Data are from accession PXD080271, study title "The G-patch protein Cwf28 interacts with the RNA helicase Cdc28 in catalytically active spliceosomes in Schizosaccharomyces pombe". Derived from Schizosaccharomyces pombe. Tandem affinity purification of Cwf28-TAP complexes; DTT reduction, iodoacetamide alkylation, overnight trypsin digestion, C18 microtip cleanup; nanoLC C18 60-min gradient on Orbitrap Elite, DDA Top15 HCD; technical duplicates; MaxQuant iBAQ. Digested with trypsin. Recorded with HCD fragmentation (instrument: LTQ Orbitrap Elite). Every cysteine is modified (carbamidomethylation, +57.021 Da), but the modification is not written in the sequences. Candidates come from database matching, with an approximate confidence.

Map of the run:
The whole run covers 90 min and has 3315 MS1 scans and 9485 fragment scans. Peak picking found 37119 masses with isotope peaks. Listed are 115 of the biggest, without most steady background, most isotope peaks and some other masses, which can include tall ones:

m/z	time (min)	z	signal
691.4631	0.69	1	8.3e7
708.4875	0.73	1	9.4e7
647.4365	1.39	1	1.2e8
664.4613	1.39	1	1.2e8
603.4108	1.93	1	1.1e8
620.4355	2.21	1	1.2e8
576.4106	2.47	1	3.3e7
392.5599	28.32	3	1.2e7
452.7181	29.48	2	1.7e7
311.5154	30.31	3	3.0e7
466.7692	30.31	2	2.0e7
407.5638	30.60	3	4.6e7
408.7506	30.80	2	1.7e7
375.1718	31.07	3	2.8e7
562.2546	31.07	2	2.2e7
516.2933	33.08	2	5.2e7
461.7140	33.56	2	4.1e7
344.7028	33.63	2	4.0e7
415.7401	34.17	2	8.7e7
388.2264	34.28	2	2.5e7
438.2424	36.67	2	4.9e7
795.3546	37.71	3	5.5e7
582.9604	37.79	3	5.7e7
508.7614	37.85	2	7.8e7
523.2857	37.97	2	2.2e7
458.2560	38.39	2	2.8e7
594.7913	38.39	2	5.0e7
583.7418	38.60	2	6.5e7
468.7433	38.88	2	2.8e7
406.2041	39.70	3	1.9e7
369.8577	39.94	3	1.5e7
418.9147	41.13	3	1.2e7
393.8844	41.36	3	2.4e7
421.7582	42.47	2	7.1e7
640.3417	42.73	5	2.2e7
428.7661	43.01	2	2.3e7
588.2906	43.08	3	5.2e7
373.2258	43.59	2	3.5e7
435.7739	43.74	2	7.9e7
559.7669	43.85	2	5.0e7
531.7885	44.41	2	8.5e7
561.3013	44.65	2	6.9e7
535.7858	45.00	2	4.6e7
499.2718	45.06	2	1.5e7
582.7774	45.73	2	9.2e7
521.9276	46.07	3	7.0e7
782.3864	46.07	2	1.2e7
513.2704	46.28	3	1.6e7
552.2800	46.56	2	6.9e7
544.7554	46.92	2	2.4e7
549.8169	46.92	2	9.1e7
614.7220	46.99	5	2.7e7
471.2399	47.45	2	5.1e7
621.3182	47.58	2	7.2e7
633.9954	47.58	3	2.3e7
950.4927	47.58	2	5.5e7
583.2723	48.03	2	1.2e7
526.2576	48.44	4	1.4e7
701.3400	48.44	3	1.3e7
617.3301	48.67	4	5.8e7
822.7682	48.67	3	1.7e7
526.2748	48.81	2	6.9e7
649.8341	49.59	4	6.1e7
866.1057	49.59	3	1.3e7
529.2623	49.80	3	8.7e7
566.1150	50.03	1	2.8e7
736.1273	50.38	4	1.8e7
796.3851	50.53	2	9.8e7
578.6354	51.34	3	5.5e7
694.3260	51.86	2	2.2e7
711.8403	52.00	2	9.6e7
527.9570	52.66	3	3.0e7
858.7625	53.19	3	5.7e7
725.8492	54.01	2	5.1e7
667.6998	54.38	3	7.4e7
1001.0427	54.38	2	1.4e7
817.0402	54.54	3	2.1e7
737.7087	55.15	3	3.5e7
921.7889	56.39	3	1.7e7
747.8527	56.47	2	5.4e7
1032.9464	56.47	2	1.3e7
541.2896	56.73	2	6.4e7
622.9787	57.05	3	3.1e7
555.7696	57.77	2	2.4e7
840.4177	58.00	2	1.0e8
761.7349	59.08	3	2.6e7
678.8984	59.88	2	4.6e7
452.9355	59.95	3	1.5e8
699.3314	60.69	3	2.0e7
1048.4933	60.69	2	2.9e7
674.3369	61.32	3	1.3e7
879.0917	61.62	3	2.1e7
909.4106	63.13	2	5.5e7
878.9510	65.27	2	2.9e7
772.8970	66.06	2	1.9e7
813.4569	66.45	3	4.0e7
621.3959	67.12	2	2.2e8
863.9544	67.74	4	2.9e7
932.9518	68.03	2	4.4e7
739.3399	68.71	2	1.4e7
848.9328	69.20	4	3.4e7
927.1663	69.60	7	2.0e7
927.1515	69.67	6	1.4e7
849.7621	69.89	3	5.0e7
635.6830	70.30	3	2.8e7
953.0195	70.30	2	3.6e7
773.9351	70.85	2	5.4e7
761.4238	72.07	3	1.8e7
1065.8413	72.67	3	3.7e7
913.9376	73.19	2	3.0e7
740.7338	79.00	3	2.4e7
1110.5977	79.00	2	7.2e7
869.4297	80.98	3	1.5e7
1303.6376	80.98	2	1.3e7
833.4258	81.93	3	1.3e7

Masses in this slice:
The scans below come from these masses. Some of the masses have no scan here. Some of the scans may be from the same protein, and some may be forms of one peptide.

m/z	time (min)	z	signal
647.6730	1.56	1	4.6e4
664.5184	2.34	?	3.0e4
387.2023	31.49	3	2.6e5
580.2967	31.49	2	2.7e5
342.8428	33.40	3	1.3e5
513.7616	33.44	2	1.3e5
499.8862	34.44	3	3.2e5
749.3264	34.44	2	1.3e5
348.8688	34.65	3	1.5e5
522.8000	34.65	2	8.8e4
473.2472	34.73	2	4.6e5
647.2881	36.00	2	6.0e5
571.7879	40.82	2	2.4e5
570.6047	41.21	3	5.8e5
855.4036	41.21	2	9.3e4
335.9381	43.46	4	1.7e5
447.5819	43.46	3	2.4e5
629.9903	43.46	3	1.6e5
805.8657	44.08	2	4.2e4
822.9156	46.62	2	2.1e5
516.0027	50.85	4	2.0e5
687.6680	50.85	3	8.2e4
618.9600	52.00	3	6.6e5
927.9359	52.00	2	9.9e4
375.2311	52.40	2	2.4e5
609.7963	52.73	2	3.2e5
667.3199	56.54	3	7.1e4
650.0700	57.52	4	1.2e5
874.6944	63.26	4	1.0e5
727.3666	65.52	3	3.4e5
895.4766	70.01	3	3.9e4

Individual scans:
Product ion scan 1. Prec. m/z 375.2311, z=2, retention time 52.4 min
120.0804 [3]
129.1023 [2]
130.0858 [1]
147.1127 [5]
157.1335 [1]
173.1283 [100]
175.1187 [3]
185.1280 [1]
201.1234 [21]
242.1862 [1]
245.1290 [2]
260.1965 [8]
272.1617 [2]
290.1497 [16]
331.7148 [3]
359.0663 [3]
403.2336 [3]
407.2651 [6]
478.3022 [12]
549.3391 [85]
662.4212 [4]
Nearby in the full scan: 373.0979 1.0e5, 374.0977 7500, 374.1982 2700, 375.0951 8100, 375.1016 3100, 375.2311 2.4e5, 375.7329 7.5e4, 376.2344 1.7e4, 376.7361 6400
Peptide matches:
#1 SLAAFLK (very high, 99%)
Protein: U2 snRNP component prp10 (prp10, Q10178)
Peak identities:
120.0804,imm F
129.1023,y1-H2O
130.0858,y1-NH3
147.1127,y1
157.1335,internal LA-CO
173.1283,a2
185.1280,internal LA
201.1234,b2
242.1862,y2-H2O
260.1965,y2
272.1617,b3
290.1497,internal AAF
331.7148,y6++
403.2336,internal LAAF
407.2651,y3
478.3022,y4
549.3391,y5
662.4212,y6

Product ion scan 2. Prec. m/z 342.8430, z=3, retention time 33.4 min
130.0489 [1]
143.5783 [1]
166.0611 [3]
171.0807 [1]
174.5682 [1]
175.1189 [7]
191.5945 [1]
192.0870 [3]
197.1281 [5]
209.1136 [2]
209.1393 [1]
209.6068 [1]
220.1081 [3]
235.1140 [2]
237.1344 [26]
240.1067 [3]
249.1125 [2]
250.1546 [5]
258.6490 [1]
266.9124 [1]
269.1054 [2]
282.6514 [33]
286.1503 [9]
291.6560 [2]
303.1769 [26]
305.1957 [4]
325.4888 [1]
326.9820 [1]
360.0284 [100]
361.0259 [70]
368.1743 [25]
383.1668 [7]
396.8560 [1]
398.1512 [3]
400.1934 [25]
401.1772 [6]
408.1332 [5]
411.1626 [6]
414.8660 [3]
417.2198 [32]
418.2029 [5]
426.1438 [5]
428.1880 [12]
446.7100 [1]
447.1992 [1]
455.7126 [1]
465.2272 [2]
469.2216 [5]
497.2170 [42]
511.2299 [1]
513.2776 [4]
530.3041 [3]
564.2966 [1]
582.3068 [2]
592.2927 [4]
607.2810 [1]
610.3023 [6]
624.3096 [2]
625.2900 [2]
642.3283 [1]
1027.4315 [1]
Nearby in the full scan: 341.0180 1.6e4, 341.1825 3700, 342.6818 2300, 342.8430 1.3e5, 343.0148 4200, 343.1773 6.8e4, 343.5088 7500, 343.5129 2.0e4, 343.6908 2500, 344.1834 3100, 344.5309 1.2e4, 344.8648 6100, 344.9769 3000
Peptide matches:
#1 VHMELNQR (very high, 99%)
Protein: U2 snRNP component prp10 (prp10, Q10178)
Peak identities:
143.5783,y2-NH3++
175.1189,y1
209.1136,y3++
209.1393,a2
237.1344,b2
240.1067,b4-H2O++
249.1125,b4++
269.1054,internal HM
286.1503,y2-NH3
303.1769,y2
368.1743,b3
398.1512,internal HME
400.1934,y3-NH3
417.2198,y3
455.7126,y7-NH3++
469.2216,a4
497.2170,b4
511.2299,internal HMEL
513.2776,y4-NH3
530.3041,y4
582.3068,a5
592.2927,b5-H2O
610.3023,b5

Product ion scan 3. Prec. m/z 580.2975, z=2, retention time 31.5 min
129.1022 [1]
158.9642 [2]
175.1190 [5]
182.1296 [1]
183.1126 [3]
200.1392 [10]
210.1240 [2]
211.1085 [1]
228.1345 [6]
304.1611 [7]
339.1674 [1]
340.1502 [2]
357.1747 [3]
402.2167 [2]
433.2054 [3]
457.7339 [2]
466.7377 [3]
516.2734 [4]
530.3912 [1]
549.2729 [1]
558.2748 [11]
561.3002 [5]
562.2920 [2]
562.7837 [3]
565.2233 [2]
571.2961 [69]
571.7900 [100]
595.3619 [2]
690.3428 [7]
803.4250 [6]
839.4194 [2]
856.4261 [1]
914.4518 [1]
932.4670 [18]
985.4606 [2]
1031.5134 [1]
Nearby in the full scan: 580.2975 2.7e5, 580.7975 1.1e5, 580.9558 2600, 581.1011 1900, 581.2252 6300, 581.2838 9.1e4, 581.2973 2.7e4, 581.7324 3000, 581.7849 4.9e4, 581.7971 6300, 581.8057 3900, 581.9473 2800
Peptide matches:
#1 QVELEKEER (high, 90%)
Protein: U2 snRNP component prp10 (prp10, Q10178)
Peak identities:
175.1190,y1
200.1392,a2
210.1240,b2-H2O
211.1085,b2-NH3
228.1345,b2
304.1611,y2
339.1674,b3-H2O
340.1502,b3-NH3
357.1747,b3
402.2167,y6++
433.2054,y3
457.7339,y7-H2O++
466.7377,y7++
516.2734,y8++
561.3002,y4
571.2961,parent-H2O++
571.7900,parent-NH3++
690.3428,y5
803.4250,y6
839.4194,b7-NH3
914.4518,y7-H2O
932.4670,y7

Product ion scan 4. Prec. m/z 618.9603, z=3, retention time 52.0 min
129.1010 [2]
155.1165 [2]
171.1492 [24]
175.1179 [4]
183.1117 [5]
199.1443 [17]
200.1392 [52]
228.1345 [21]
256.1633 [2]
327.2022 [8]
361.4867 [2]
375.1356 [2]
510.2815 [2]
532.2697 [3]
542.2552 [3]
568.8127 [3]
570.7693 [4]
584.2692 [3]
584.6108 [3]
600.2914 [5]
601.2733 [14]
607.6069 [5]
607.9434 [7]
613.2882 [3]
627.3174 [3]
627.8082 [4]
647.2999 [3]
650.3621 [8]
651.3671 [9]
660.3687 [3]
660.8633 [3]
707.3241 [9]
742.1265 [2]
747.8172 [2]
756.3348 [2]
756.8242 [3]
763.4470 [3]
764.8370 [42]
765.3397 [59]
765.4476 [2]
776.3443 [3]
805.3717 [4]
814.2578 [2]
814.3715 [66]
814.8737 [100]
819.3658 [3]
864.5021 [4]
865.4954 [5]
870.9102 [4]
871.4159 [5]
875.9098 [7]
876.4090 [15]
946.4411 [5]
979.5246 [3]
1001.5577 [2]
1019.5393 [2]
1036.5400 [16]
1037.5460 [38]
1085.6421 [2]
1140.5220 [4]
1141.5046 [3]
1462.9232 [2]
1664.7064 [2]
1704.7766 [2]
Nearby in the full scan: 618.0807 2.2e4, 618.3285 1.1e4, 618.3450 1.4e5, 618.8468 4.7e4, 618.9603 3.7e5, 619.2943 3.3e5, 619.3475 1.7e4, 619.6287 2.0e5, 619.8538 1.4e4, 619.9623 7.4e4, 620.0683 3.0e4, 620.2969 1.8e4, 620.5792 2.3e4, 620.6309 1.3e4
Peptide matches:
#1 NLVDCIGHGLEDEQQK (very high, 99%)
Protein: U2 snRNP component prp10 (prp10, Q10178)
Peak identities:
129.1010,y1-H2O
200.1392,a2
228.1345,b2
327.2022,b3
375.1356,internal VDC
532.2697,y4
542.2552,y9++
570.7693,y10++
613.2882,parent-NH3+++
627.3174,y11++
647.2999,y5
707.3241,y12++
756.3348,y13-NH3++
764.8370,y13++
765.3397,y13++ isotope
776.3443,y6
805.3717,y14-H2O++
814.3715,y14++
814.8737,y14++ isotope
870.9102,y15++
871.4159,y7-H2O
946.4411,y8
1140.5220,y10
Apparently also in the isolation window: VVGDTIYNVVR/2 at m/z 617.84, with y1 175.1179, b2 199.1443, b3 256.1633, y5 650.3621, y6 763.4470, y8 979.5246, y9 1036.5400

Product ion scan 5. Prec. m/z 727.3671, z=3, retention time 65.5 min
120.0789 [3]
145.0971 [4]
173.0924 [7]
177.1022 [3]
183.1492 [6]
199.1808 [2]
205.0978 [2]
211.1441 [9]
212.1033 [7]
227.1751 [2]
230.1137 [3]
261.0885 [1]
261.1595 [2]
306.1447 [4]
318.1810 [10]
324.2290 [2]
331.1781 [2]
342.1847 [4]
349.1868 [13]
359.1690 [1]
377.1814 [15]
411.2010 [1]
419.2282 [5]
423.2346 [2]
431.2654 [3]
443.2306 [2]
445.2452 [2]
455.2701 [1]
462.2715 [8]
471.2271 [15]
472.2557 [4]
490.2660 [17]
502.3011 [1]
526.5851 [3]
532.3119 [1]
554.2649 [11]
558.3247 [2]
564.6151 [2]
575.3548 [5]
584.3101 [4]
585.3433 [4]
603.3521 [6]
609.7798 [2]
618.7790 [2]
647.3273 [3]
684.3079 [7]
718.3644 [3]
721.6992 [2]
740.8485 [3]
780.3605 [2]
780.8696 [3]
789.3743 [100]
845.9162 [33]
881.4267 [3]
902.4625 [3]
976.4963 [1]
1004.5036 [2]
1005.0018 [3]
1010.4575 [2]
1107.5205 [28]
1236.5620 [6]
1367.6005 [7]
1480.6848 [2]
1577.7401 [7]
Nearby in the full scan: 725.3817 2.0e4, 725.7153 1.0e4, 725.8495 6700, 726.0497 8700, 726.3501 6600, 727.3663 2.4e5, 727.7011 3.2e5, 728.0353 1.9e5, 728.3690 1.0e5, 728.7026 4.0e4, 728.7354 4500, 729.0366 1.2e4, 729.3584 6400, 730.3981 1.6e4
Peptide matches:
#1 ATGFIIPLMEPEYASHFTR (very high, 99%)
Protein: U2 snRNP component prp10 (prp10, Q10178)
Peak identities:
120.0789,imm F
145.0971,a2
173.0924,b2
177.1022,internal GF-CO
183.1492,internal IP-CO
199.1808,internal II-CO
205.0978,internal GF
211.1441,internal IP
212.1033,b3-H2O
227.1751,internal II
230.1137,b3
261.0885,internal ME
261.1595,internal FI
306.1447,internal TGF
318.1810,internal GFI
324.2290,internal IIP
342.1847,internal PLM
349.1868,a4
359.1690,b4-H2O
377.1814,b4
419.2282,internal TGFI
423.2346,y3
431.2654,internal GFII
455.2701,internal IPLM
462.2715,a5
471.2271,internal PLME
472.2557,b5-H2O
490.2660,b5
554.2649,y9++
575.3548,a6
585.3433,b6-H2O
603.3521,b6
609.7798,y10-H2O++
618.7790,y10++
647.3273,y5
684.3079,y11++
718.3644,y6
740.8485,y12++
780.3605,y13-H2O++
780.8696,y13-NH3++
789.3743,y13++
845.9162,y14++
881.4267,y7
902.4625,y15++
1004.5036,y17++
1005.0018,y17++ isotope
1107.5205,y9
1236.5620,y10
1367.6005,y11
1480.6848,y12
1577.7401,y13

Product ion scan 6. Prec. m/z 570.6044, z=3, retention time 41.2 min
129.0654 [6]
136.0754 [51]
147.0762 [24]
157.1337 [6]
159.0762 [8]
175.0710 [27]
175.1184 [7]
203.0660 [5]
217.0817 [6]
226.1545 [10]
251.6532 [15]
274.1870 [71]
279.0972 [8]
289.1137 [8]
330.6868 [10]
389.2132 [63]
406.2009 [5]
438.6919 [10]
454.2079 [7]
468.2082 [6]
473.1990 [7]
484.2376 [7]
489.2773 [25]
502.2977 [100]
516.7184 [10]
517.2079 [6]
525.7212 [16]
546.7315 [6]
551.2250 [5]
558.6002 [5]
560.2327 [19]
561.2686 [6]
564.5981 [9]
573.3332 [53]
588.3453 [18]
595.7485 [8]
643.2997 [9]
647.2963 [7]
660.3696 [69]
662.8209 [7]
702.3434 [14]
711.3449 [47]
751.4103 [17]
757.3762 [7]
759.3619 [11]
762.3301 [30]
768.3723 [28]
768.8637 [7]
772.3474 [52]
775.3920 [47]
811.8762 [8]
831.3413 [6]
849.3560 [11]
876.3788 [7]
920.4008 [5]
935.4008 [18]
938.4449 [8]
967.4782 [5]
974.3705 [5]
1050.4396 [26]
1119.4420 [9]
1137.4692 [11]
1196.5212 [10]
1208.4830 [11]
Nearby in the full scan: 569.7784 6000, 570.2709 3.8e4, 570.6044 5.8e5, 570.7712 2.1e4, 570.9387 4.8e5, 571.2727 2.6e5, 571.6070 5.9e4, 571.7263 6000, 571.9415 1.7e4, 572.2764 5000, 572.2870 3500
Peptide matches:
#1 SSNPKEEYDSAIDVR (very high, 99%)
Protein: U2 snRNP component prp10 (prp10, Q10178)
Peak identities:
136.0754,imm Y
147.0762,a2
159.0762,internal SA
175.0710,b2
175.1184,y1
203.0660,internal DS
226.1545,internal PK
251.6532,y4++
274.1870,y2
279.0972,internal YD
289.1137,b3
330.6868,y6++
389.2132,y3
468.2082,b8++
484.2376,internal PKEE
502.2977,y4
516.7184,b9-H2O++
517.2079,b9-NH3++
525.7212,b9++
560.2327,b10-H2O++
564.5981,parent-H2O+++
573.3332,y5
595.7485,b11-H2O++
643.2997,b6
660.3696,y6
662.8209,y11++
702.3434,y12-H2O++
711.3449,y12++
757.3762,y7-H2O
759.3619,y13-H2O++
762.3301,internal PKEEYD
768.3723,y13++
772.3474,b7
775.3920,y7
811.8762,y14++
935.4008,b8
938.4449,y8
1050.4396,b9
1119.4420,b10-H2O
1137.4692,b10

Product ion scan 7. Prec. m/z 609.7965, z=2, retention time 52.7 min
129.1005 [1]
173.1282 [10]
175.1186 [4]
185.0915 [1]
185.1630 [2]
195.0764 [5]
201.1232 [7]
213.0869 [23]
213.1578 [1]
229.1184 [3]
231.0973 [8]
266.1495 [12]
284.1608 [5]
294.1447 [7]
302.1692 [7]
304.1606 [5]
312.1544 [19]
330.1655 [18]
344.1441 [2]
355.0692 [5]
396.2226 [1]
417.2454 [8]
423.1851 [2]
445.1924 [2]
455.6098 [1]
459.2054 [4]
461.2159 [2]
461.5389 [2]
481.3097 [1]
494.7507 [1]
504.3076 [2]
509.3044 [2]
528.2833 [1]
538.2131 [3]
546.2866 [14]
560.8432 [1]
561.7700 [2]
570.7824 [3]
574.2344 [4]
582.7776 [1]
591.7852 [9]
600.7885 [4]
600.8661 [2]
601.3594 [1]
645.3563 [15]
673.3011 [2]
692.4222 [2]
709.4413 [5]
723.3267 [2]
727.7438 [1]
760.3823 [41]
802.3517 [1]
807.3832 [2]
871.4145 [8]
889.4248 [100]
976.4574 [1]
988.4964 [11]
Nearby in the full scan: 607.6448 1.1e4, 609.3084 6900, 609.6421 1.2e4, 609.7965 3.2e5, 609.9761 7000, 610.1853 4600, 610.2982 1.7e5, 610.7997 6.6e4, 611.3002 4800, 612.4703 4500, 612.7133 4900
Peptide matches:
#1 [Acetyl]-STVEDVEIER (very high, 99%)
Protein: a variant or close relative of U2 snRNP component prp10 (prp10, Q10178)
Peak identities:
173.1282,internal TV-CO
175.1186,y1
201.1232,internal TV
213.0869,b2-H2O
229.1184,internal VE
231.0973,b2
302.1692,a3
304.1606,y2
312.1544,b3-H2O
330.1655,b3
344.1441,internal VED
417.2454,y3
445.1924,internal TVED
459.2054,b4
494.7507,y8++
546.2866,y4
574.2344,b5
600.7885,parent-H2O++
645.3563,y5
673.3011,b6
760.3823,y6
802.3517,b7
871.4145,y7-H2O
889.4248,y7
988.4964,y8

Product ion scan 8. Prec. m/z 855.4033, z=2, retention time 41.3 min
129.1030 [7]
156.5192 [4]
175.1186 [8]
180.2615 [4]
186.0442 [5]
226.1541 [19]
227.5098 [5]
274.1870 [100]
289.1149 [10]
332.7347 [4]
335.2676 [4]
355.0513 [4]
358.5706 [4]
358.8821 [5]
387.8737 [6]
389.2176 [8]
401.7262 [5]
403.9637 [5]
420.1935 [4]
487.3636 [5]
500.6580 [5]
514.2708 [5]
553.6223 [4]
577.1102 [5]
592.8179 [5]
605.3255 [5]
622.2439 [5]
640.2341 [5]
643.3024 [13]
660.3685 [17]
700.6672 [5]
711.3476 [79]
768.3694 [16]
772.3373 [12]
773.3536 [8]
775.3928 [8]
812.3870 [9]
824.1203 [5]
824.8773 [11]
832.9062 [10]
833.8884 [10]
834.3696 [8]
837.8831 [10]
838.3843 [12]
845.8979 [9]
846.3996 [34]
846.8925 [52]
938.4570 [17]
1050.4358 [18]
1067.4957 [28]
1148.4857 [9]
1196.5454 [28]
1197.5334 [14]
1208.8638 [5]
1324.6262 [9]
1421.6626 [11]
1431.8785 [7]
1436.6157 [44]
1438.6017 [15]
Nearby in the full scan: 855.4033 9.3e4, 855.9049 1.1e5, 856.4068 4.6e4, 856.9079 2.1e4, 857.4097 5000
The same neutral mass as scan 6, at another charge and at about the same time. Recurring here: scan 6's y1, y2, y3, y6, y7, y8, y12++ and y13++.
Peptide matches:
#1 SSNPKEEYDSAIDVR (very high, 99%)
Protein: U2 snRNP component prp10 (prp10, Q10178)
Peak identities:
175.1186,y1
226.1541,internal PK
274.1870,y2
289.1149,b3
389.2176,y3
643.3024,b6
660.3685,y6
711.3476,y12++
768.3694,y13++
772.3373,b7
775.3928,y7
846.3996,parent-H2O++
846.8925,parent-NH3++
938.4570,y8
1050.4358,b9
1067.4957,y9
1196.5454,y10
1324.6262,y11
1436.6157,b13

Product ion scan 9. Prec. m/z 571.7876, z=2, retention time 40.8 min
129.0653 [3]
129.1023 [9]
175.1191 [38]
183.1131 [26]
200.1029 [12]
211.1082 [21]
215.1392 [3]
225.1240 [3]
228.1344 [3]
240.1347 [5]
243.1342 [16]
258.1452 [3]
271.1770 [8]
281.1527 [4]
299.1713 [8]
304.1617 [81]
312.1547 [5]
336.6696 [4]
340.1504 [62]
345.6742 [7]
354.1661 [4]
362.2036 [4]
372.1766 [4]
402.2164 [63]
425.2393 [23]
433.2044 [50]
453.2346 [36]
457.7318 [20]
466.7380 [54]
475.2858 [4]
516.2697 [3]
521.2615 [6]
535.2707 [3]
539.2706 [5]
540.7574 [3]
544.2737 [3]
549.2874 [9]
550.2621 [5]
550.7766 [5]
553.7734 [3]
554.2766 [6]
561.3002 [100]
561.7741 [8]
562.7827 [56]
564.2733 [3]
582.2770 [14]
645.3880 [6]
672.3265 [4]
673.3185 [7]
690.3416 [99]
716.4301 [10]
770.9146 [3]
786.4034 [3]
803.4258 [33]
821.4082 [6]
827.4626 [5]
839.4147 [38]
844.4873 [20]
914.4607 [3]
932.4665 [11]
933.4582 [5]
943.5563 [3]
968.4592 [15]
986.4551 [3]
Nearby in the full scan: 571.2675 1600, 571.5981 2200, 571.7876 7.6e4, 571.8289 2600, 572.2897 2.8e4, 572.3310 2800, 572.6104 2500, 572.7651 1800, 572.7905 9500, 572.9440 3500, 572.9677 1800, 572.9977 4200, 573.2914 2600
Relative to scan 3, the neutral mass is about 17.02 Da lighter. Recurring here: scan 3's y3, y4, y5, y6, y6++, y7, y7++ and y8++. Shifted by that mass: that scan's b2 to 211.1082, b3 to 340.1504.
Peptide matches:
#1 [Gln->pyro-Glu]-QVELEKEER (very high, 99%)
Protein: U2 snRNP component prp10 (prp10, Q10178)
Peak identities:
175.1191,y1
183.1131,a2
211.1082,b2
215.1392,internal EL-CO
225.1240,internal EL-H2O
240.1347,internal EK-H2O
243.1342,internal EL
258.1452,internal EK
281.1527,y4++
304.1617,y2
312.1547,a3
336.6696,y5-H2O++
340.1504,b3
345.6742,y5++
354.1661,internal ELE-H2O
372.1766,internal ELE
402.2164,y6++
425.2393,a4
433.2044,y3
453.2346,b4
457.7318,y7-H2O++
466.7380,y7++
516.2697,y8++
544.2737,y4-NH3
561.3002,y4
562.7827,parent-H2O++
582.2770,b5
672.3265,y5-H2O
673.3185,y5-NH3
690.3416,y5
786.4034,y6-NH3
803.4258,y6
821.4082,b7-H2O
839.4147,b7
914.4607,y7-H2O
932.4665,y7
968.4592,b8

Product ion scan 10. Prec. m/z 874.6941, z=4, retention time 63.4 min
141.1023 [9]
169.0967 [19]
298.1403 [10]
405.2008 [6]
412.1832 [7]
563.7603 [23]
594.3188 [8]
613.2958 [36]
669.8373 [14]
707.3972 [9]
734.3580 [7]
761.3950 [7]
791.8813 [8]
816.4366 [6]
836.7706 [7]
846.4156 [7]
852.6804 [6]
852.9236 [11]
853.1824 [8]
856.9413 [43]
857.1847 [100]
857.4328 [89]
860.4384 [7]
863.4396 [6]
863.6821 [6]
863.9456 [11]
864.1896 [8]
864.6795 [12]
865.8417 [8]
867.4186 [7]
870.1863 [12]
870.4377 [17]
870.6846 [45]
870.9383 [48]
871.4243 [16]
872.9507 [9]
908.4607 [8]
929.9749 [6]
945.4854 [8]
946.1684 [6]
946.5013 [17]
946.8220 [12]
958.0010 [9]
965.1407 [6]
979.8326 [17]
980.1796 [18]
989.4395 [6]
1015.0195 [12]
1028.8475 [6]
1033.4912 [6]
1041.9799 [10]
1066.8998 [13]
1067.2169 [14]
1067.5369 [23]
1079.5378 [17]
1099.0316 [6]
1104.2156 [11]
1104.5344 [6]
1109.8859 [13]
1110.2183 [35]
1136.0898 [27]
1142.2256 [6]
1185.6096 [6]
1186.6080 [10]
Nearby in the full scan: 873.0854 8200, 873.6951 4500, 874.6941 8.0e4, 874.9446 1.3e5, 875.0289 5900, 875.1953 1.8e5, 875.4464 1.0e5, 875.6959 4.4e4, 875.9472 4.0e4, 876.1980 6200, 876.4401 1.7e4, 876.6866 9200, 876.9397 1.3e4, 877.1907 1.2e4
Peptide matches:
#1 APENFTISEHVIENGISEDLINKEVNVVEEK (very high, 99%)
Protein: U2 snRNP component prp10 (prp10, Q10178)
Peak identities:
141.1023,a2
169.0967,b2
298.1403,b3
405.2008,y3
412.1832,b4
563.7603,b10++
594.3188,y10++
613.2958,b11++
669.8373,b12++
707.3972,y12++
734.3580,b13++
816.4366,y7
863.9456,y15-H2O++
867.4186,b16-H2O++
870.1863,parent-H2O++++
870.4377,parent-NH3++++
870.6846,parent-NH3++++ isotope
870.9383,parent-NH3++++ 2nd isotope
872.9507,y15++
908.4607,y24+++
945.4854,y8
946.1684,y25+++
946.5013,y25+++ isotope
958.0010,y17++
965.1407,b26+++
979.8326,y26+++
989.4395,b9
1015.0195,y18++
1028.8475,y27+++
1041.9799,b19++
1079.5378,y19++
1109.8859,y29+++
1110.2183,y29+++ isotope
1136.0898,y20++
1142.2256,y30+++
1185.6096,y21++

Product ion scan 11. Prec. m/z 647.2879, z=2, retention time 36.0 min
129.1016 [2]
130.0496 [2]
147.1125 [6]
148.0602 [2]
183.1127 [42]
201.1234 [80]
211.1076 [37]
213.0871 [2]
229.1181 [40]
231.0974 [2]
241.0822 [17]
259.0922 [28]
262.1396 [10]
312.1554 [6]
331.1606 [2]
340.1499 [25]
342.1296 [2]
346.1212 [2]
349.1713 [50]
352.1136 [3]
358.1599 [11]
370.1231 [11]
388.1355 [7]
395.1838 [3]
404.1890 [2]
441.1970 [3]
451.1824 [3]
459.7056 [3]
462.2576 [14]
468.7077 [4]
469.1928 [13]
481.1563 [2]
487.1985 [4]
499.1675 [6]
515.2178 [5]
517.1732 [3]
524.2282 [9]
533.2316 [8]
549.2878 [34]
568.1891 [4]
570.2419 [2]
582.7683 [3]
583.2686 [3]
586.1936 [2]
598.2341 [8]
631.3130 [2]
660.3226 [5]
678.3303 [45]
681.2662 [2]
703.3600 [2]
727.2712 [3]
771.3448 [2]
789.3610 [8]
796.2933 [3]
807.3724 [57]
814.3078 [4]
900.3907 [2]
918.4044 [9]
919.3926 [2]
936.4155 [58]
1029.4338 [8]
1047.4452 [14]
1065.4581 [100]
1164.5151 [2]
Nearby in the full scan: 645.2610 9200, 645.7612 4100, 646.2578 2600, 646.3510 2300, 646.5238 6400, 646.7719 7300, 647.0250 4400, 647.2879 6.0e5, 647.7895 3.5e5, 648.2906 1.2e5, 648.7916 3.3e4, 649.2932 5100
Peptide matches:
#1 EVEEEESISDK (very high, 99%)
Protein: U2 snRNP component prp10 (prp10, Q10178)
Peak identities:
129.1016,y1-H2O
147.1125,y1
201.1234,a2
211.1076,b2-H2O
229.1181,b2
231.0974,internal EE-CO
241.0822,internal EE-H2O
259.0922,internal EE
262.1396,y2
331.1606,y3-H2O
340.1499,b3-H2O
346.1212,internal EES
349.1713,y3
358.1599,b3
370.1231,internal EEE-H2O
388.1355,internal EEE
395.1838,y7-H2O++
404.1890,y7++
459.7056,y8-H2O++
462.2576,y4
468.7077,y8++
469.1928,b4-H2O
487.1985,b4
517.1732,internal EEEE
524.2282,y9-H2O++
533.2316,y9++
549.2878,y5
582.7683,y10++
583.2686,y10++ isotope
598.2341,b5-H2O
660.3226,y6-H2O
678.3303,y6
727.2712,b6-H2O
789.3610,y7-H2O
807.3724,y7
814.3078,b7-H2O
918.4044,y8-H2O
919.3926,y8-NH3
936.4155,y8
1047.4452,y9-H2O
1065.4581,y9
1164.5151,y10

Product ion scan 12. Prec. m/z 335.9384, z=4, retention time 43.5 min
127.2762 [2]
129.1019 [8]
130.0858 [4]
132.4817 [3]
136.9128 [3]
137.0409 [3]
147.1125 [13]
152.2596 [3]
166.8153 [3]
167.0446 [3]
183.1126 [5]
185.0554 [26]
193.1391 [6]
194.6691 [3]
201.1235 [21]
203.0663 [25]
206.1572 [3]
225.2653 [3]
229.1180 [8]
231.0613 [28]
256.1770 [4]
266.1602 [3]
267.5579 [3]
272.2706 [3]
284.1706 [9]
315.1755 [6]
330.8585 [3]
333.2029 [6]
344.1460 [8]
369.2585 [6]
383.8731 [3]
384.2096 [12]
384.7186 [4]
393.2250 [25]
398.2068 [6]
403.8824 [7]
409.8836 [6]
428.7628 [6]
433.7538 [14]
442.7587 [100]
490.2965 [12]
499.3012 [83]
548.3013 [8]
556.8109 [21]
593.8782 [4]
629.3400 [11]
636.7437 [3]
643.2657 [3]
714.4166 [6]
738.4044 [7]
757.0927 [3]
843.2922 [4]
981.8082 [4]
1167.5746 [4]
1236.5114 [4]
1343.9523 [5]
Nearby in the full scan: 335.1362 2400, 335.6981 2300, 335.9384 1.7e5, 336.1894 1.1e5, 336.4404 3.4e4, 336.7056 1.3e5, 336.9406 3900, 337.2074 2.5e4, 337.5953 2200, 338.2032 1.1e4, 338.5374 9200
Peptide matches:
#1 LDDLVRPFTHK (very high, 99%)
Protein: U2 snRNP component prp10 (prp10, Q10178)
Peak identities:
129.1019,y1-H2O
130.0858,y1-NH3
147.1125,y1
201.1235,a2
203.0663,internal DD-CO
229.1180,b2
231.0613,internal DD
256.1770,internal VR
266.1602,y2-H2O
284.1706,y2
315.1755,y5++
333.2029,y8+++
344.1460,b3
369.2585,internal LVR
393.2250,y6++
409.8836,y10+++
433.7538,y7-H2O++
442.7587,y7++
490.2965,y8-H2O++
499.3012,y8++
548.3013,y9-NH3++
556.8109,y9++
629.3400,y5

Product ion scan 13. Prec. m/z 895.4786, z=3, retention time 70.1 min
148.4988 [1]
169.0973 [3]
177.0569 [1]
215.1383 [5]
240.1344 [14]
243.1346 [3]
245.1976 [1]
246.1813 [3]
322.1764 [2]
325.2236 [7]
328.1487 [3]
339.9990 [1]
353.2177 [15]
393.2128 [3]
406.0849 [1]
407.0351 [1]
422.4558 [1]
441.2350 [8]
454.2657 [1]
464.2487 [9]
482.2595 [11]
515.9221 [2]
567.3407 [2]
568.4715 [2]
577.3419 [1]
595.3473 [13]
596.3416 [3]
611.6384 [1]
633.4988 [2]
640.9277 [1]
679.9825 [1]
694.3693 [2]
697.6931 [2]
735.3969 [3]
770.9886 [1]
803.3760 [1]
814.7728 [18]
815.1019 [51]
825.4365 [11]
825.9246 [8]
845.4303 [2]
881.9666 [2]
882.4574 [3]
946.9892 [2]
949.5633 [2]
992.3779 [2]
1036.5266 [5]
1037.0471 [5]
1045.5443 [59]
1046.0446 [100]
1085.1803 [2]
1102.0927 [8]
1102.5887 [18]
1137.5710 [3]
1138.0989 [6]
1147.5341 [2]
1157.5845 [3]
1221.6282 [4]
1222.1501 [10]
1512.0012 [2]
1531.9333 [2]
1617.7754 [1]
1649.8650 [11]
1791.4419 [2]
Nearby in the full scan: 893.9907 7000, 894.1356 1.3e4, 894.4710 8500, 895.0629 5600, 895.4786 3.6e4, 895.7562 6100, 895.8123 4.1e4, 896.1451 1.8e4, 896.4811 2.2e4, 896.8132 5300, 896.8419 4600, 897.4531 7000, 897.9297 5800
Peptide matches:
#1 ELPAALPTEIPGVGDLAFFKQEDVK (high, 90%)
Protein: U2 snRNP component prp10 (prp10, Q10178)
Peak identities:
215.1383,a2
240.1344,internal PAA
243.1346,b2
246.1813,y2
322.1764,b3-H2O
328.1487,internal PTE
353.2177,internal LPAA
393.2128,b4-H2O
441.2350,internal LPTE
454.2657,a5
464.2487,b5-H2O
482.2595,b5
577.3419,b6-H2O
595.3473,b6
814.7728,y23+++
825.4365,y15++
881.9666,y16++
1036.5266,y19-H2O++
1037.0471,y19-NH3++
1045.5443,y19++
1046.0446,y19++ isotope
1102.0927,y20++
1102.5887,y20++ isotope
1221.6282,y23++
1649.8650,y15

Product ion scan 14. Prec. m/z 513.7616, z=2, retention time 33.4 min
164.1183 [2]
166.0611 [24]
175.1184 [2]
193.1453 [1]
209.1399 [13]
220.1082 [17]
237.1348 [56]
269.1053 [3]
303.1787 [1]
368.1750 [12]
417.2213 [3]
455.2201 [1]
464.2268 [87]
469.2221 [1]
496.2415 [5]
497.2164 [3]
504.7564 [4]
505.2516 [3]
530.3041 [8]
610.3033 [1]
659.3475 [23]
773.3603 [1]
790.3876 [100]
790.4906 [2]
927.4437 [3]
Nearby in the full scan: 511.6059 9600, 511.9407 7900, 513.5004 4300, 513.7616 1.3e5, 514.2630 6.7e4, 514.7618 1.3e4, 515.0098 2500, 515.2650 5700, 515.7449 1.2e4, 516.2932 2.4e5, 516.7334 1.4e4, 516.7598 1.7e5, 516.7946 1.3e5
The same neutral mass as scan 2, in a different charge state and at about the same time. Shared peaks include scan 2's b2, b3, b4, b5, y1, y2, y3 and y4.
Peptide matches:
#1 VHMELNQR (very high, 99%)
Protein: U2 snRNP component prp10 (prp10, Q10178)
Peak identities:
175.1184,y1
209.1399,a2
237.1348,b2
269.1053,internal HM
303.1787,y2
368.1750,b3
417.2213,y3
455.2201,y7-H2O++
464.2268,y7++
469.2221,a4
497.2164,b4
504.7564,parent-H2O++
505.2516,parent-NH3++
530.3041,y4
610.3033,b5
659.3475,y5
773.3603,y6-NH3
790.3876,y6
927.4437,y7

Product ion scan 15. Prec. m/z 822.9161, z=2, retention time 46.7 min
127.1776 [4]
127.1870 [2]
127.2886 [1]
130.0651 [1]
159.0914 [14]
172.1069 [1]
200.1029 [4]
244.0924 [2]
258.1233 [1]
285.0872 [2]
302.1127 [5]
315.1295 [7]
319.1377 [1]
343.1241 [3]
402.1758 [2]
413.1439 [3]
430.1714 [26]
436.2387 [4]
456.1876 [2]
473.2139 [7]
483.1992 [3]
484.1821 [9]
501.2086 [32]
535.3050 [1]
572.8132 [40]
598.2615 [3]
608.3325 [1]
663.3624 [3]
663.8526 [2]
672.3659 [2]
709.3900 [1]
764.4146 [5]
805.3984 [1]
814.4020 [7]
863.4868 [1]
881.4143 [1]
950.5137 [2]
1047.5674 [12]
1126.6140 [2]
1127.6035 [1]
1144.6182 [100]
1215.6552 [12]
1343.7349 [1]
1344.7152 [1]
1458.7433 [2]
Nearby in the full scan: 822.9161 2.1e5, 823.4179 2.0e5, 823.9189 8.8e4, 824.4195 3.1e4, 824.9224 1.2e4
Peptide matches:
#1 WDQAPPSVTQVSTTK (very high, 99%)
Protein: U2 snRNP component prp10 (prp10, Q10178)
Peak identities:
159.0914,imm W
172.1069,internal QA-CO
200.1029,internal QA
244.0924,internal DQ
302.1127,b2
315.1295,internal DQA
402.1758,a3
413.1439,b3-NH3
430.1714,b3
436.2387,y4
473.2139,a4
483.1992,b4-H2O
484.1821,b4-NH3
501.2086,b4
535.3050,y5
572.8132,y11++
598.2615,b5
608.3325,y12++
663.3624,y6
663.8526,y13-NH3++
672.3659,y13++
764.4146,y7
814.4020,parent-NH3++
863.4868,y8
881.4143,b8
950.5137,y9
1047.5674,y10
1126.6140,y11-H2O
1144.6182,y11
1215.6552,y12
1458.7433,y14

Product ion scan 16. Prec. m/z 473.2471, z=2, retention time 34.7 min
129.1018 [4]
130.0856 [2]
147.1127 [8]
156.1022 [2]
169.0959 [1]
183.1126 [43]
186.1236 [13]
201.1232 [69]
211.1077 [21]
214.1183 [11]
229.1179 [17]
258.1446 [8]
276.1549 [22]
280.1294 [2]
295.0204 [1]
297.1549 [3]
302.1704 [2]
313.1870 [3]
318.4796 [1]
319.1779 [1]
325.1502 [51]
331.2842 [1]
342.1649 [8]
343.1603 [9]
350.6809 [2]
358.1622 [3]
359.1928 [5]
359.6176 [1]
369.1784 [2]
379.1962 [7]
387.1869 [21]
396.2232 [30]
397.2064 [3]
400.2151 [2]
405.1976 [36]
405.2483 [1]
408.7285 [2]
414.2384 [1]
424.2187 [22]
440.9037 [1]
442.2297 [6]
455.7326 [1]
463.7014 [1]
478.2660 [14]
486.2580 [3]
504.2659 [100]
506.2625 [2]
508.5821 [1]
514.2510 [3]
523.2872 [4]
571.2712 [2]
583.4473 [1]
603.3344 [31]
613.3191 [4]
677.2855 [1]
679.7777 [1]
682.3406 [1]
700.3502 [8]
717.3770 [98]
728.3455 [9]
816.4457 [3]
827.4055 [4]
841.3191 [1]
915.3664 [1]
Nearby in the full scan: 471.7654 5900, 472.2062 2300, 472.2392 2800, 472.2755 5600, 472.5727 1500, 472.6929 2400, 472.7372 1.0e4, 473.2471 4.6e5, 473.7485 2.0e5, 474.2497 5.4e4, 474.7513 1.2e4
Peptide matches:
#1 EVNVVEEK (very high, 99%)
Protein: U2 snRNP component prp10 (prp10, Q10178)
Peak identities:
129.1018,y1-H2O
130.0856,y1-NH3
147.1127,y1
186.1236,internal VN-CO
201.1232,a2
211.1077,b2-H2O
214.1183,internal VN
229.1179,b2
258.1446,y2-H2O
276.1549,y2
302.1704,y5++
313.1870,internal VNV
325.1502,b3-H2O
343.1603,b3
350.6809,y6-NH3++
358.1622,internal VEE
359.1928,y6++
387.1869,y3-H2O
400.2151,y7-NH3++
405.1976,y3
408.7285,y7++
424.2187,b4-H2O
442.2297,b4
486.2580,y4-H2O
504.2659,y4
523.2872,b5-H2O
603.3344,y5
700.3502,y6-NH3
717.3770,y6
816.4457,y7

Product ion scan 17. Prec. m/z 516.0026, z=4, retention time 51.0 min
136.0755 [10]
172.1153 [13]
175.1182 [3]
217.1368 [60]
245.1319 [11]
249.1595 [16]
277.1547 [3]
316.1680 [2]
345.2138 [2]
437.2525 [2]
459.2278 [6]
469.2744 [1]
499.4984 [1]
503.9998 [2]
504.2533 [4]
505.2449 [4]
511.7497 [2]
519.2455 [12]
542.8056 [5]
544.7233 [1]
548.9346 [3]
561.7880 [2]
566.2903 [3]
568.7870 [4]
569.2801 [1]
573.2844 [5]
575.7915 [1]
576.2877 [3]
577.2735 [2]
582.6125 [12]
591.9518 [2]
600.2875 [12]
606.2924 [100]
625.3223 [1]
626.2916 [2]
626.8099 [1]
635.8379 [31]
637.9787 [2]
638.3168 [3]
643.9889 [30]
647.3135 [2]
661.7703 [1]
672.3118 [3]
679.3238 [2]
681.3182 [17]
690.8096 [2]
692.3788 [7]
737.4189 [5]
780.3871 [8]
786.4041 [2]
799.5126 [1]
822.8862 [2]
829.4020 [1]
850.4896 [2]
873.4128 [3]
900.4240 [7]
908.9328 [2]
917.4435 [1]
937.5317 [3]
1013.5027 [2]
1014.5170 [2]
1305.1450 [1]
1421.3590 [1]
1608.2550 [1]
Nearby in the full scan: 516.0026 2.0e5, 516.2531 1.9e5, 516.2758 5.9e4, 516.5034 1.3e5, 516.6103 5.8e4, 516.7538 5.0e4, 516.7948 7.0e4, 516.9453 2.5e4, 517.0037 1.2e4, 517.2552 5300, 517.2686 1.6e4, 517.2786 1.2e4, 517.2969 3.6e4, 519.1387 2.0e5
Peptide matches:
#1 MIATMRPDIDHVDEYVR (very high, 99%)
Protein: U2 snRNP component prp10 (prp10, Q10178)
Peak identities:
136.0755,imm Y
175.1182,y1
217.1368,a2
245.1319,b2
316.1680,b3
437.2525,y3
459.2278,y7++
505.2449,y12+++
511.7497,parent-NH3++++
548.9346,y13+++
566.2903,y4
573.2844,y9++
582.6125,y14+++
606.2924,y15+++
643.9889,y16+++
679.3238,y11++
681.3182,y5
780.3871,y6
822.8862,y13++
873.4128,y14++
900.4240,y7-NH3
908.9328,y15++
917.4435,y7

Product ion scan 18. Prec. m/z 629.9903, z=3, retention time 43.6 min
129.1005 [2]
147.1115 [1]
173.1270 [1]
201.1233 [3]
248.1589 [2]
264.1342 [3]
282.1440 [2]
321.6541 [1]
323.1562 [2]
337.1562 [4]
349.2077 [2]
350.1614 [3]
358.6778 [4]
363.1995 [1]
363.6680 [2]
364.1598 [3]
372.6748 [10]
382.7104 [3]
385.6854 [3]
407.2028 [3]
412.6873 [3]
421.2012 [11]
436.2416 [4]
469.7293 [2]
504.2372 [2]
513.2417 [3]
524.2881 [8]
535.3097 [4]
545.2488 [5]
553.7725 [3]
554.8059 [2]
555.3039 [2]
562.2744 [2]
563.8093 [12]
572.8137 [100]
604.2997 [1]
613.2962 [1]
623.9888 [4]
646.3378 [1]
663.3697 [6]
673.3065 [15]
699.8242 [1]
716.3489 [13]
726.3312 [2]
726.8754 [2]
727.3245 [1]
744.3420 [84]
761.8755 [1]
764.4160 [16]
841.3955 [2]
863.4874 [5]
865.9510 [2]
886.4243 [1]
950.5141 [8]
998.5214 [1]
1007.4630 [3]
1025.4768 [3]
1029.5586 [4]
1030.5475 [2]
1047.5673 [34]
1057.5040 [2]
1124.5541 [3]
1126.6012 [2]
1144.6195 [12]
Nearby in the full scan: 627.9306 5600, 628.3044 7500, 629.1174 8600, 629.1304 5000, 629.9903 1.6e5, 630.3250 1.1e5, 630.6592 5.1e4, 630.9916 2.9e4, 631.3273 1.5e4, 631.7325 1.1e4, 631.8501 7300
Compared with scan 15, the neutral mass is about 243.13 Da heavier. The peaks in common include scan 15's y5, y6, y7, y8, y9, y10, y11 and y11++. Moved by the same mass: that scan's b2 to 545.2488 (b4 here), b3 to 673.3065 (b5 here), b4 to 744.3420 (b6 here), b5 to 841.3955 (b7 here), b8 to 1124.5541 (b10 here).
Peptide matches:
#1 SRWDQAPPSVTQVSTTK (very high, 99%)
Protein: U2 snRNP component prp10 (prp10, Q10178)
Peak identities:
129.1005,y1-H2O
147.1115,y1
173.1270,internal VT-CO
201.1233,internal VT
248.1589,y2
264.1342,internal PPS-H2O
282.1440,internal PPS
337.1562,b5++
349.2077,y3
363.6680,b6-H2O++
364.1598,b6-NH3++
372.6748,b6++
382.7104,y7++
412.6873,b7-NH3++
421.2012,b7++
436.2416,y4
469.7293,b8++
504.2372,b9-H2O++
513.2417,b9++
524.2881,y10++
535.3097,y5
545.2488,b4
553.7725,b10-H2O++
563.8093,y11-H2O++
572.8137,y11++
604.2997,b11-H2O++
613.2962,b11++
623.9888,parent-H2O+++
646.3378,y6-NH3
663.3697,y6
673.3065,b5
716.3489,a6
726.3312,b6-H2O
727.3245,b6-NH3
744.3420,b6
761.8755,b14-NH3++
764.4160,y7
841.3955,b7
863.4874,y8
950.5141,y9
1007.4630,b9-H2O
1025.4768,b9
1029.5586,y10-H2O
1030.5475,y10-NH3
1047.5673,y10
1124.5541,b10
1126.6012,y11-H2O
1144.6195,y11

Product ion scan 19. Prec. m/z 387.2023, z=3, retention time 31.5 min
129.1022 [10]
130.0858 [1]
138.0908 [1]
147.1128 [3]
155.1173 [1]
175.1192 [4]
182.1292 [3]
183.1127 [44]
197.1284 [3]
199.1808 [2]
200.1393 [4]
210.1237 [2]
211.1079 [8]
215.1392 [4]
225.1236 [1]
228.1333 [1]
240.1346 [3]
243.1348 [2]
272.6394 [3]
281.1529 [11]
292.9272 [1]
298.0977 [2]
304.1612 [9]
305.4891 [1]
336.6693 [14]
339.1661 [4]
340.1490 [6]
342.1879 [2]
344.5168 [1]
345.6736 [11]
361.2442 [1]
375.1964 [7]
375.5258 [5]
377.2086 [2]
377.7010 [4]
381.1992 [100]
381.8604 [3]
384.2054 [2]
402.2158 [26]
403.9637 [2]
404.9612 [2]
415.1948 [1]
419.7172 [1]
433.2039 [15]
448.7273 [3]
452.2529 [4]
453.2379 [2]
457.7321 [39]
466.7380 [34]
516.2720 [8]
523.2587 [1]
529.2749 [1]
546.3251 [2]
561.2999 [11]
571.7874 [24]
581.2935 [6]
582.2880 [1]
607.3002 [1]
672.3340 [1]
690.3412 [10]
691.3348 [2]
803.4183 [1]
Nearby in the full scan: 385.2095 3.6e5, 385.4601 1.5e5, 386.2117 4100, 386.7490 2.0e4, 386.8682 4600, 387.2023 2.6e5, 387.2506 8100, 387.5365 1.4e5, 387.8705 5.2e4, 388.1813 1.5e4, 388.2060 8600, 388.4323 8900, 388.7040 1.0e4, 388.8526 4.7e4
Same neutral mass as scan 3, in a different charge state and at about the same time. The peaks in common include scan 3's y2, y3, y4, y5, y6, y6++, y7++ and y8++.
Peptide matches:
#1 QVELEKEER (very high, 99%)
Protein: U2 snRNP component prp10 (prp10, Q10178)
Peak identities:
175.1192,y1
200.1393,a2
210.1237,b2-H2O
211.1079,b2-NH3
215.1392,internal EL-CO
225.1236,internal EL-H2O
228.1333,b2
243.1348,internal EL
272.6394,y4-NH3++
281.1529,y4++
304.1612,y2
336.6693,y5-H2O++
339.1661,b3-H2O
340.1490,b3-NH3
344.5168,y8+++
345.6736,y5++
381.1992,parent-H2O+++
402.2158,y6++
415.1948,y3-H2O
419.7172,b7-H2O++
433.2039,y3
452.2529,b4-H2O
453.2379,b4-NH3
457.7321,y7-H2O++
466.7380,y7++
516.2720,y8++
561.2999,y4
581.2935,b5-H2O
672.3340,y5-H2O
690.3412,y5
803.4183,y6

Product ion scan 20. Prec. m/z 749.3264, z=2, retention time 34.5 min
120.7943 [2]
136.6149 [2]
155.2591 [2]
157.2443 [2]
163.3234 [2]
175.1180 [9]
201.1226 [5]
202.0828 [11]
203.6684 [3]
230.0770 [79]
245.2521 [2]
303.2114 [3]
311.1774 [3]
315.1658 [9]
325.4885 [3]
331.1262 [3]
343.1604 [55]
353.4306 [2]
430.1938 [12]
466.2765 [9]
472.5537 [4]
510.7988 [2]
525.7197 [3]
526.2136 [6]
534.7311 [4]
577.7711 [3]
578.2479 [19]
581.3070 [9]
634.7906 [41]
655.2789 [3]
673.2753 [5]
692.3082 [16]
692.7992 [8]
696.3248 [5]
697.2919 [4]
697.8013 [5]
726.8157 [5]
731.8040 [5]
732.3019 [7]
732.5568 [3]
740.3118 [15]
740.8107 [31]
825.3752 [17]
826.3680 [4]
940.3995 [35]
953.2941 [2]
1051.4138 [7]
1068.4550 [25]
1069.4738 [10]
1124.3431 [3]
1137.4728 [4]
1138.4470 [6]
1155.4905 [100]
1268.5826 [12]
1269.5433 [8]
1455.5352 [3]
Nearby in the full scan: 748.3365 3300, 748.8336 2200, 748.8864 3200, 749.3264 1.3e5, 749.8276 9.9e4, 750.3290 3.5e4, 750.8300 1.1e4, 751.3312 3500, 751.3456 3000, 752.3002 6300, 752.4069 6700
Peptide matches:
#1 NDISQDEDDYKR (very high, 99%)
Protein: U2 snRNP component prp10 (prp10, Q10178)
Peak identities:
175.1180,y1
201.1226,internal IS
202.0828,a2
230.0770,b2
303.2114,y2
315.1658,a3
331.1262,internal SQD
343.1604,b3
430.1938,b4
466.2765,y3
525.7197,y8-H2O++
526.2136,y8-NH3++
534.7311,y8++
578.2479,y9++
581.3070,y4
634.7906,y10++
655.2789,b6-H2O
673.2753,b6
692.3082,y11++
696.3248,y5
740.3118,parent-H2O++
740.8107,parent-NH3++
825.3752,y6
940.3995,y7
1051.4138,y8-NH3
1068.4550,y8
1137.4728,y9-H2O
1138.4470,y9-NH3
1155.4905,y9
1268.5826,y10

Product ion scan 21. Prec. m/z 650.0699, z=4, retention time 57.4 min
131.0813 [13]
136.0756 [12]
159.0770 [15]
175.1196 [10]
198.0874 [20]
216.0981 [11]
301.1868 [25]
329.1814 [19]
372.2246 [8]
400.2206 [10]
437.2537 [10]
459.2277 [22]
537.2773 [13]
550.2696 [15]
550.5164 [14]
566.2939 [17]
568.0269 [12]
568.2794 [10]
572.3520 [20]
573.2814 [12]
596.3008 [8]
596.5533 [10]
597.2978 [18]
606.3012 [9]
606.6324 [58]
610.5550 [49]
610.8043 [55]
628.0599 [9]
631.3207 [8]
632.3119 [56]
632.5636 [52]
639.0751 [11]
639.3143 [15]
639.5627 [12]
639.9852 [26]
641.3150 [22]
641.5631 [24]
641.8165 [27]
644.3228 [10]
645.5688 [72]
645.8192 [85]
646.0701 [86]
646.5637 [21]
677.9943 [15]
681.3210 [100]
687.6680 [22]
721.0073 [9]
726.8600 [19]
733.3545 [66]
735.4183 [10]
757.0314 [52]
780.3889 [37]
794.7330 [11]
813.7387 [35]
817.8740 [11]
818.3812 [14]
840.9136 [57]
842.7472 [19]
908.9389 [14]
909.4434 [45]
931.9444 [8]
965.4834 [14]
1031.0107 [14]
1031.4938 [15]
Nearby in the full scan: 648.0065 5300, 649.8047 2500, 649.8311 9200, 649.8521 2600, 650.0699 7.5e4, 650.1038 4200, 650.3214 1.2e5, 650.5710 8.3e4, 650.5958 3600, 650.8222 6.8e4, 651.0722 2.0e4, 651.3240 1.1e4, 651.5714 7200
Relative to scan 17, the neutral mass is about 536.27 Da heavier. Shared peaks include scan 17's y3, y4, y5, y6, y7++, y9++, y15++ and y15+++.
Peptide matches:
#1 ASGLAHMIATMRPDIDHVDEYVR (very high, 99%)
Protein: U2 snRNP component prp10 (prp10, Q10178)
Peak identities:
131.0813,a2
136.0756,imm Y
159.0770,b2
175.1196,y1
198.0874,b3-H2O
216.0981,b3
301.1868,a4
329.1814,b4
372.2246,a5
400.2206,b5
437.2537,y3
459.2277,y7++
537.2773,b6
566.2939,y4
573.2814,y9++
596.3008,y20++++
596.5533,y20++++ isotope
606.3012,y15+++
606.6324,b17+++
610.5550,y21++++
610.8043,y21++++ isotope
632.3119,y22++++
632.5636,y22++++ isotope
645.5688,parent-H2O++++
645.8192,parent-NH3++++
646.0701,parent-NH3++++ isotope
677.9943,b19+++
681.3210,y5
687.6680,y17+++
721.0073,b20+++
726.8600,b14++
733.3545,y18+++
757.0314,y19+++
780.3889,y6
794.7330,y20+++
813.7387,y21+++
840.9136,b16++
842.7472,y22+++
908.9389,y15++
909.4434,b17++
965.4834,y16++
1031.0107,y17++

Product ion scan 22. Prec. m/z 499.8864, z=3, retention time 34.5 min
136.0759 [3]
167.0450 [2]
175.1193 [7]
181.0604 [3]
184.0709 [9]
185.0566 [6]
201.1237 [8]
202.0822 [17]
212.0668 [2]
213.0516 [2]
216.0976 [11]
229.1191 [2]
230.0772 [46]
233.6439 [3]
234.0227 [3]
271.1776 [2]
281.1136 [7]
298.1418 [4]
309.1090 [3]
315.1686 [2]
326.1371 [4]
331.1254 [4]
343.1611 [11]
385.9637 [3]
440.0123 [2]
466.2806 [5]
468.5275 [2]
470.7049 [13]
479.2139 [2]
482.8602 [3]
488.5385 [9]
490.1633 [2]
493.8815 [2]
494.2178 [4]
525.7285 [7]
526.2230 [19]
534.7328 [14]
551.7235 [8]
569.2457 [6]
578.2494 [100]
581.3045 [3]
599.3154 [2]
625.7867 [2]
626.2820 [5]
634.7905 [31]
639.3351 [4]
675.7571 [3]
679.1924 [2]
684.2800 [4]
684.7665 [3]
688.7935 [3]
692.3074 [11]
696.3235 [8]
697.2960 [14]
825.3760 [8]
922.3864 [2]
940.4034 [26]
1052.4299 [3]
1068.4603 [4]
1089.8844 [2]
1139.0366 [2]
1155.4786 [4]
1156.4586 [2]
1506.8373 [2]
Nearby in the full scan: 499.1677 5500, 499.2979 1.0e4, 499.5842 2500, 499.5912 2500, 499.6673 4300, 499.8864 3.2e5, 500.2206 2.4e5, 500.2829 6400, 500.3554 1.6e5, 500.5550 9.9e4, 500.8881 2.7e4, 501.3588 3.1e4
The same neutral mass as scan 20, at another charge and at about the same time. Recurring here: that scan's y6, y7, y8, y8++, y9, y9++, y10++ and y11++.
Peptide matches:
#1 NDISQDEDDYKR (very high, 99%)
Protein: U2 snRNP component prp10 (prp10, Q10178)
Peak identities:
136.0759,imm Y
175.1193,y1
201.1237,internal IS
202.0822,a2
212.0668,b2-H2O
213.0516,b2-NH3
216.0976,internal SQ
229.1191,internal DI
230.0772,b2
233.6439,y3++
315.1686,a3
326.1371,b3-NH3
331.1254,internal SQD
343.1611,b3
466.2806,y3
470.7049,y7++
493.8815,parent-H2O+++
494.2178,parent-NH3+++
525.7285,y8-H2O++
526.2230,y8-NH3++
534.7328,y8++
569.2457,y9-H2O++
578.2494,y9++
581.3045,y4
625.7867,y10-H2O++
626.2820,y10-NH3++
634.7905,y10++
692.3074,y11++
696.3235,y5
825.3760,y6
922.3864,y7-H2O
940.4034,y7
1068.4603,y8
1155.4786,y9

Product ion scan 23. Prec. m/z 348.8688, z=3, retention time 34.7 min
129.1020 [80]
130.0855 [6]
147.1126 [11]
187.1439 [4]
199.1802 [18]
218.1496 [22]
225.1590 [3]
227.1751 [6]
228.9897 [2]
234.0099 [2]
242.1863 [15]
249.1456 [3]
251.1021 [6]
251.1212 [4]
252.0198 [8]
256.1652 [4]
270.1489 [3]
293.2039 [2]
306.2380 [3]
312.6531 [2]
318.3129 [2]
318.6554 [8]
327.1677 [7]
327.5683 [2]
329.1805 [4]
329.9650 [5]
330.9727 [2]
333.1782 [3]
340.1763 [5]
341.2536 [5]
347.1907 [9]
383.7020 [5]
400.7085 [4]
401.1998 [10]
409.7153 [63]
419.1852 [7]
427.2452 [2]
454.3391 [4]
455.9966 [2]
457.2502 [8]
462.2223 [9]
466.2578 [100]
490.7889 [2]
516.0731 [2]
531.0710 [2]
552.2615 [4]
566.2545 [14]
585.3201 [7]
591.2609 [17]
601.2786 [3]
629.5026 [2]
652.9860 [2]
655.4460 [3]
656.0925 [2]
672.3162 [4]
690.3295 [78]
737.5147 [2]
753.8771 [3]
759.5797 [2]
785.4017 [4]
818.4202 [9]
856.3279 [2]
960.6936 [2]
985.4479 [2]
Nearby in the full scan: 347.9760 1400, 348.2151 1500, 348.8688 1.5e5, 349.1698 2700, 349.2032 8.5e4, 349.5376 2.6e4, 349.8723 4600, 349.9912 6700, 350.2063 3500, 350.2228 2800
Peptide matches:
#1 LLKVEDEAK (very high, 99%)
Protein: U2 snRNP component prp10 (prp10, Q10178)
Peak identities:
129.1020,y1-H2O
130.0855,y1-NH3
147.1126,y1
199.1802,a2
218.1496,y2
227.1751,b2
242.1863,internal LK
329.1805,y3-H2O
341.2536,internal LKV
347.1907,y3
400.7085,y7-H2O++
401.1998,y7-NH3++
409.7153,y7++
454.3391,b4
457.2502,y8-H2O++
462.2223,y4
466.2578,y8++
591.2609,y5
672.3162,y6-H2O
690.3295,y6
818.4202,y7

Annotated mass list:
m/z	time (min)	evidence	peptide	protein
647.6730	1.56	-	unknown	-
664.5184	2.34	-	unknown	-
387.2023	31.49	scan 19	QVELEKEER	prp10
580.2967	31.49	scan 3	QVELEKEER	prp10
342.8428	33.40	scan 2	VHMELNQR	prp10
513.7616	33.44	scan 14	VHMELNQR	prp10
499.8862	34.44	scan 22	NDISQDEDDYKR	prp10
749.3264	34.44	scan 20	NDISQDEDDYKR	prp10
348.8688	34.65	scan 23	LLKVEDEAK	prp10
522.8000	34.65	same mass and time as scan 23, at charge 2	LLKVEDEAK	prp10
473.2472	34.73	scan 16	EVNVVEEK	prp10
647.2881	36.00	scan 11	EVEEEESISDK	prp10
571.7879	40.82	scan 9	[Gln->pyro-Glu]-QVELEKEER	prp10
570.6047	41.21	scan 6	SSNPKEEYDSAIDVR	prp10
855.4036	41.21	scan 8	SSNPKEEYDSAIDVR	prp10
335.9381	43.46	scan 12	LDDLVRPFTHK	prp10
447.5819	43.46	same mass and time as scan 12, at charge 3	LDDLVRPFTHK	prp10
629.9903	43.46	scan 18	SRWDQAPPSVTQVSTTK	prp10
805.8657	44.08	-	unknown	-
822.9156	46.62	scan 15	WDQAPPSVTQVSTTK	prp10
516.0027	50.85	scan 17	MIATMRPDIDHVDEYVR	prp10
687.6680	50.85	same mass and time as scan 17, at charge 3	MIATMRPDIDHVDEYVR	prp10
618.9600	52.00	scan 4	NLVDCIGHGLEDEQQK	prp10
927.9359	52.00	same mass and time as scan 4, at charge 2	NLVDCIGHGLEDEQQK	prp10
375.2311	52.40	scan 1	SLAAFLK	prp10
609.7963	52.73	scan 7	[Acetyl]-STVEDVEIER	a variant or close relative of prp10
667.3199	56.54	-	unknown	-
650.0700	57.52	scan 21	ASGLAHMIATMRPDIDHVDEYVR	prp10
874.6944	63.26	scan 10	APENFTISEHVIENGISEDLINKEVNVVEEK	prp10
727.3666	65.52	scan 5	ATGFIIPLMEPEYASHFTR	prp10
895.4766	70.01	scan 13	ELPAALPTEIPGVGDLAFFKQEDVK	prp10

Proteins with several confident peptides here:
- Scans 1, 2, 3, 4, 5, 6, 7, 8, 9, 10, 11, 12, 13, 14, 15, 16, 17, 18, 19, 20, 21, 22 and 23: 18 peptides of U2 snRNP component prp10 (prp10, Q10178) or of its close relatives.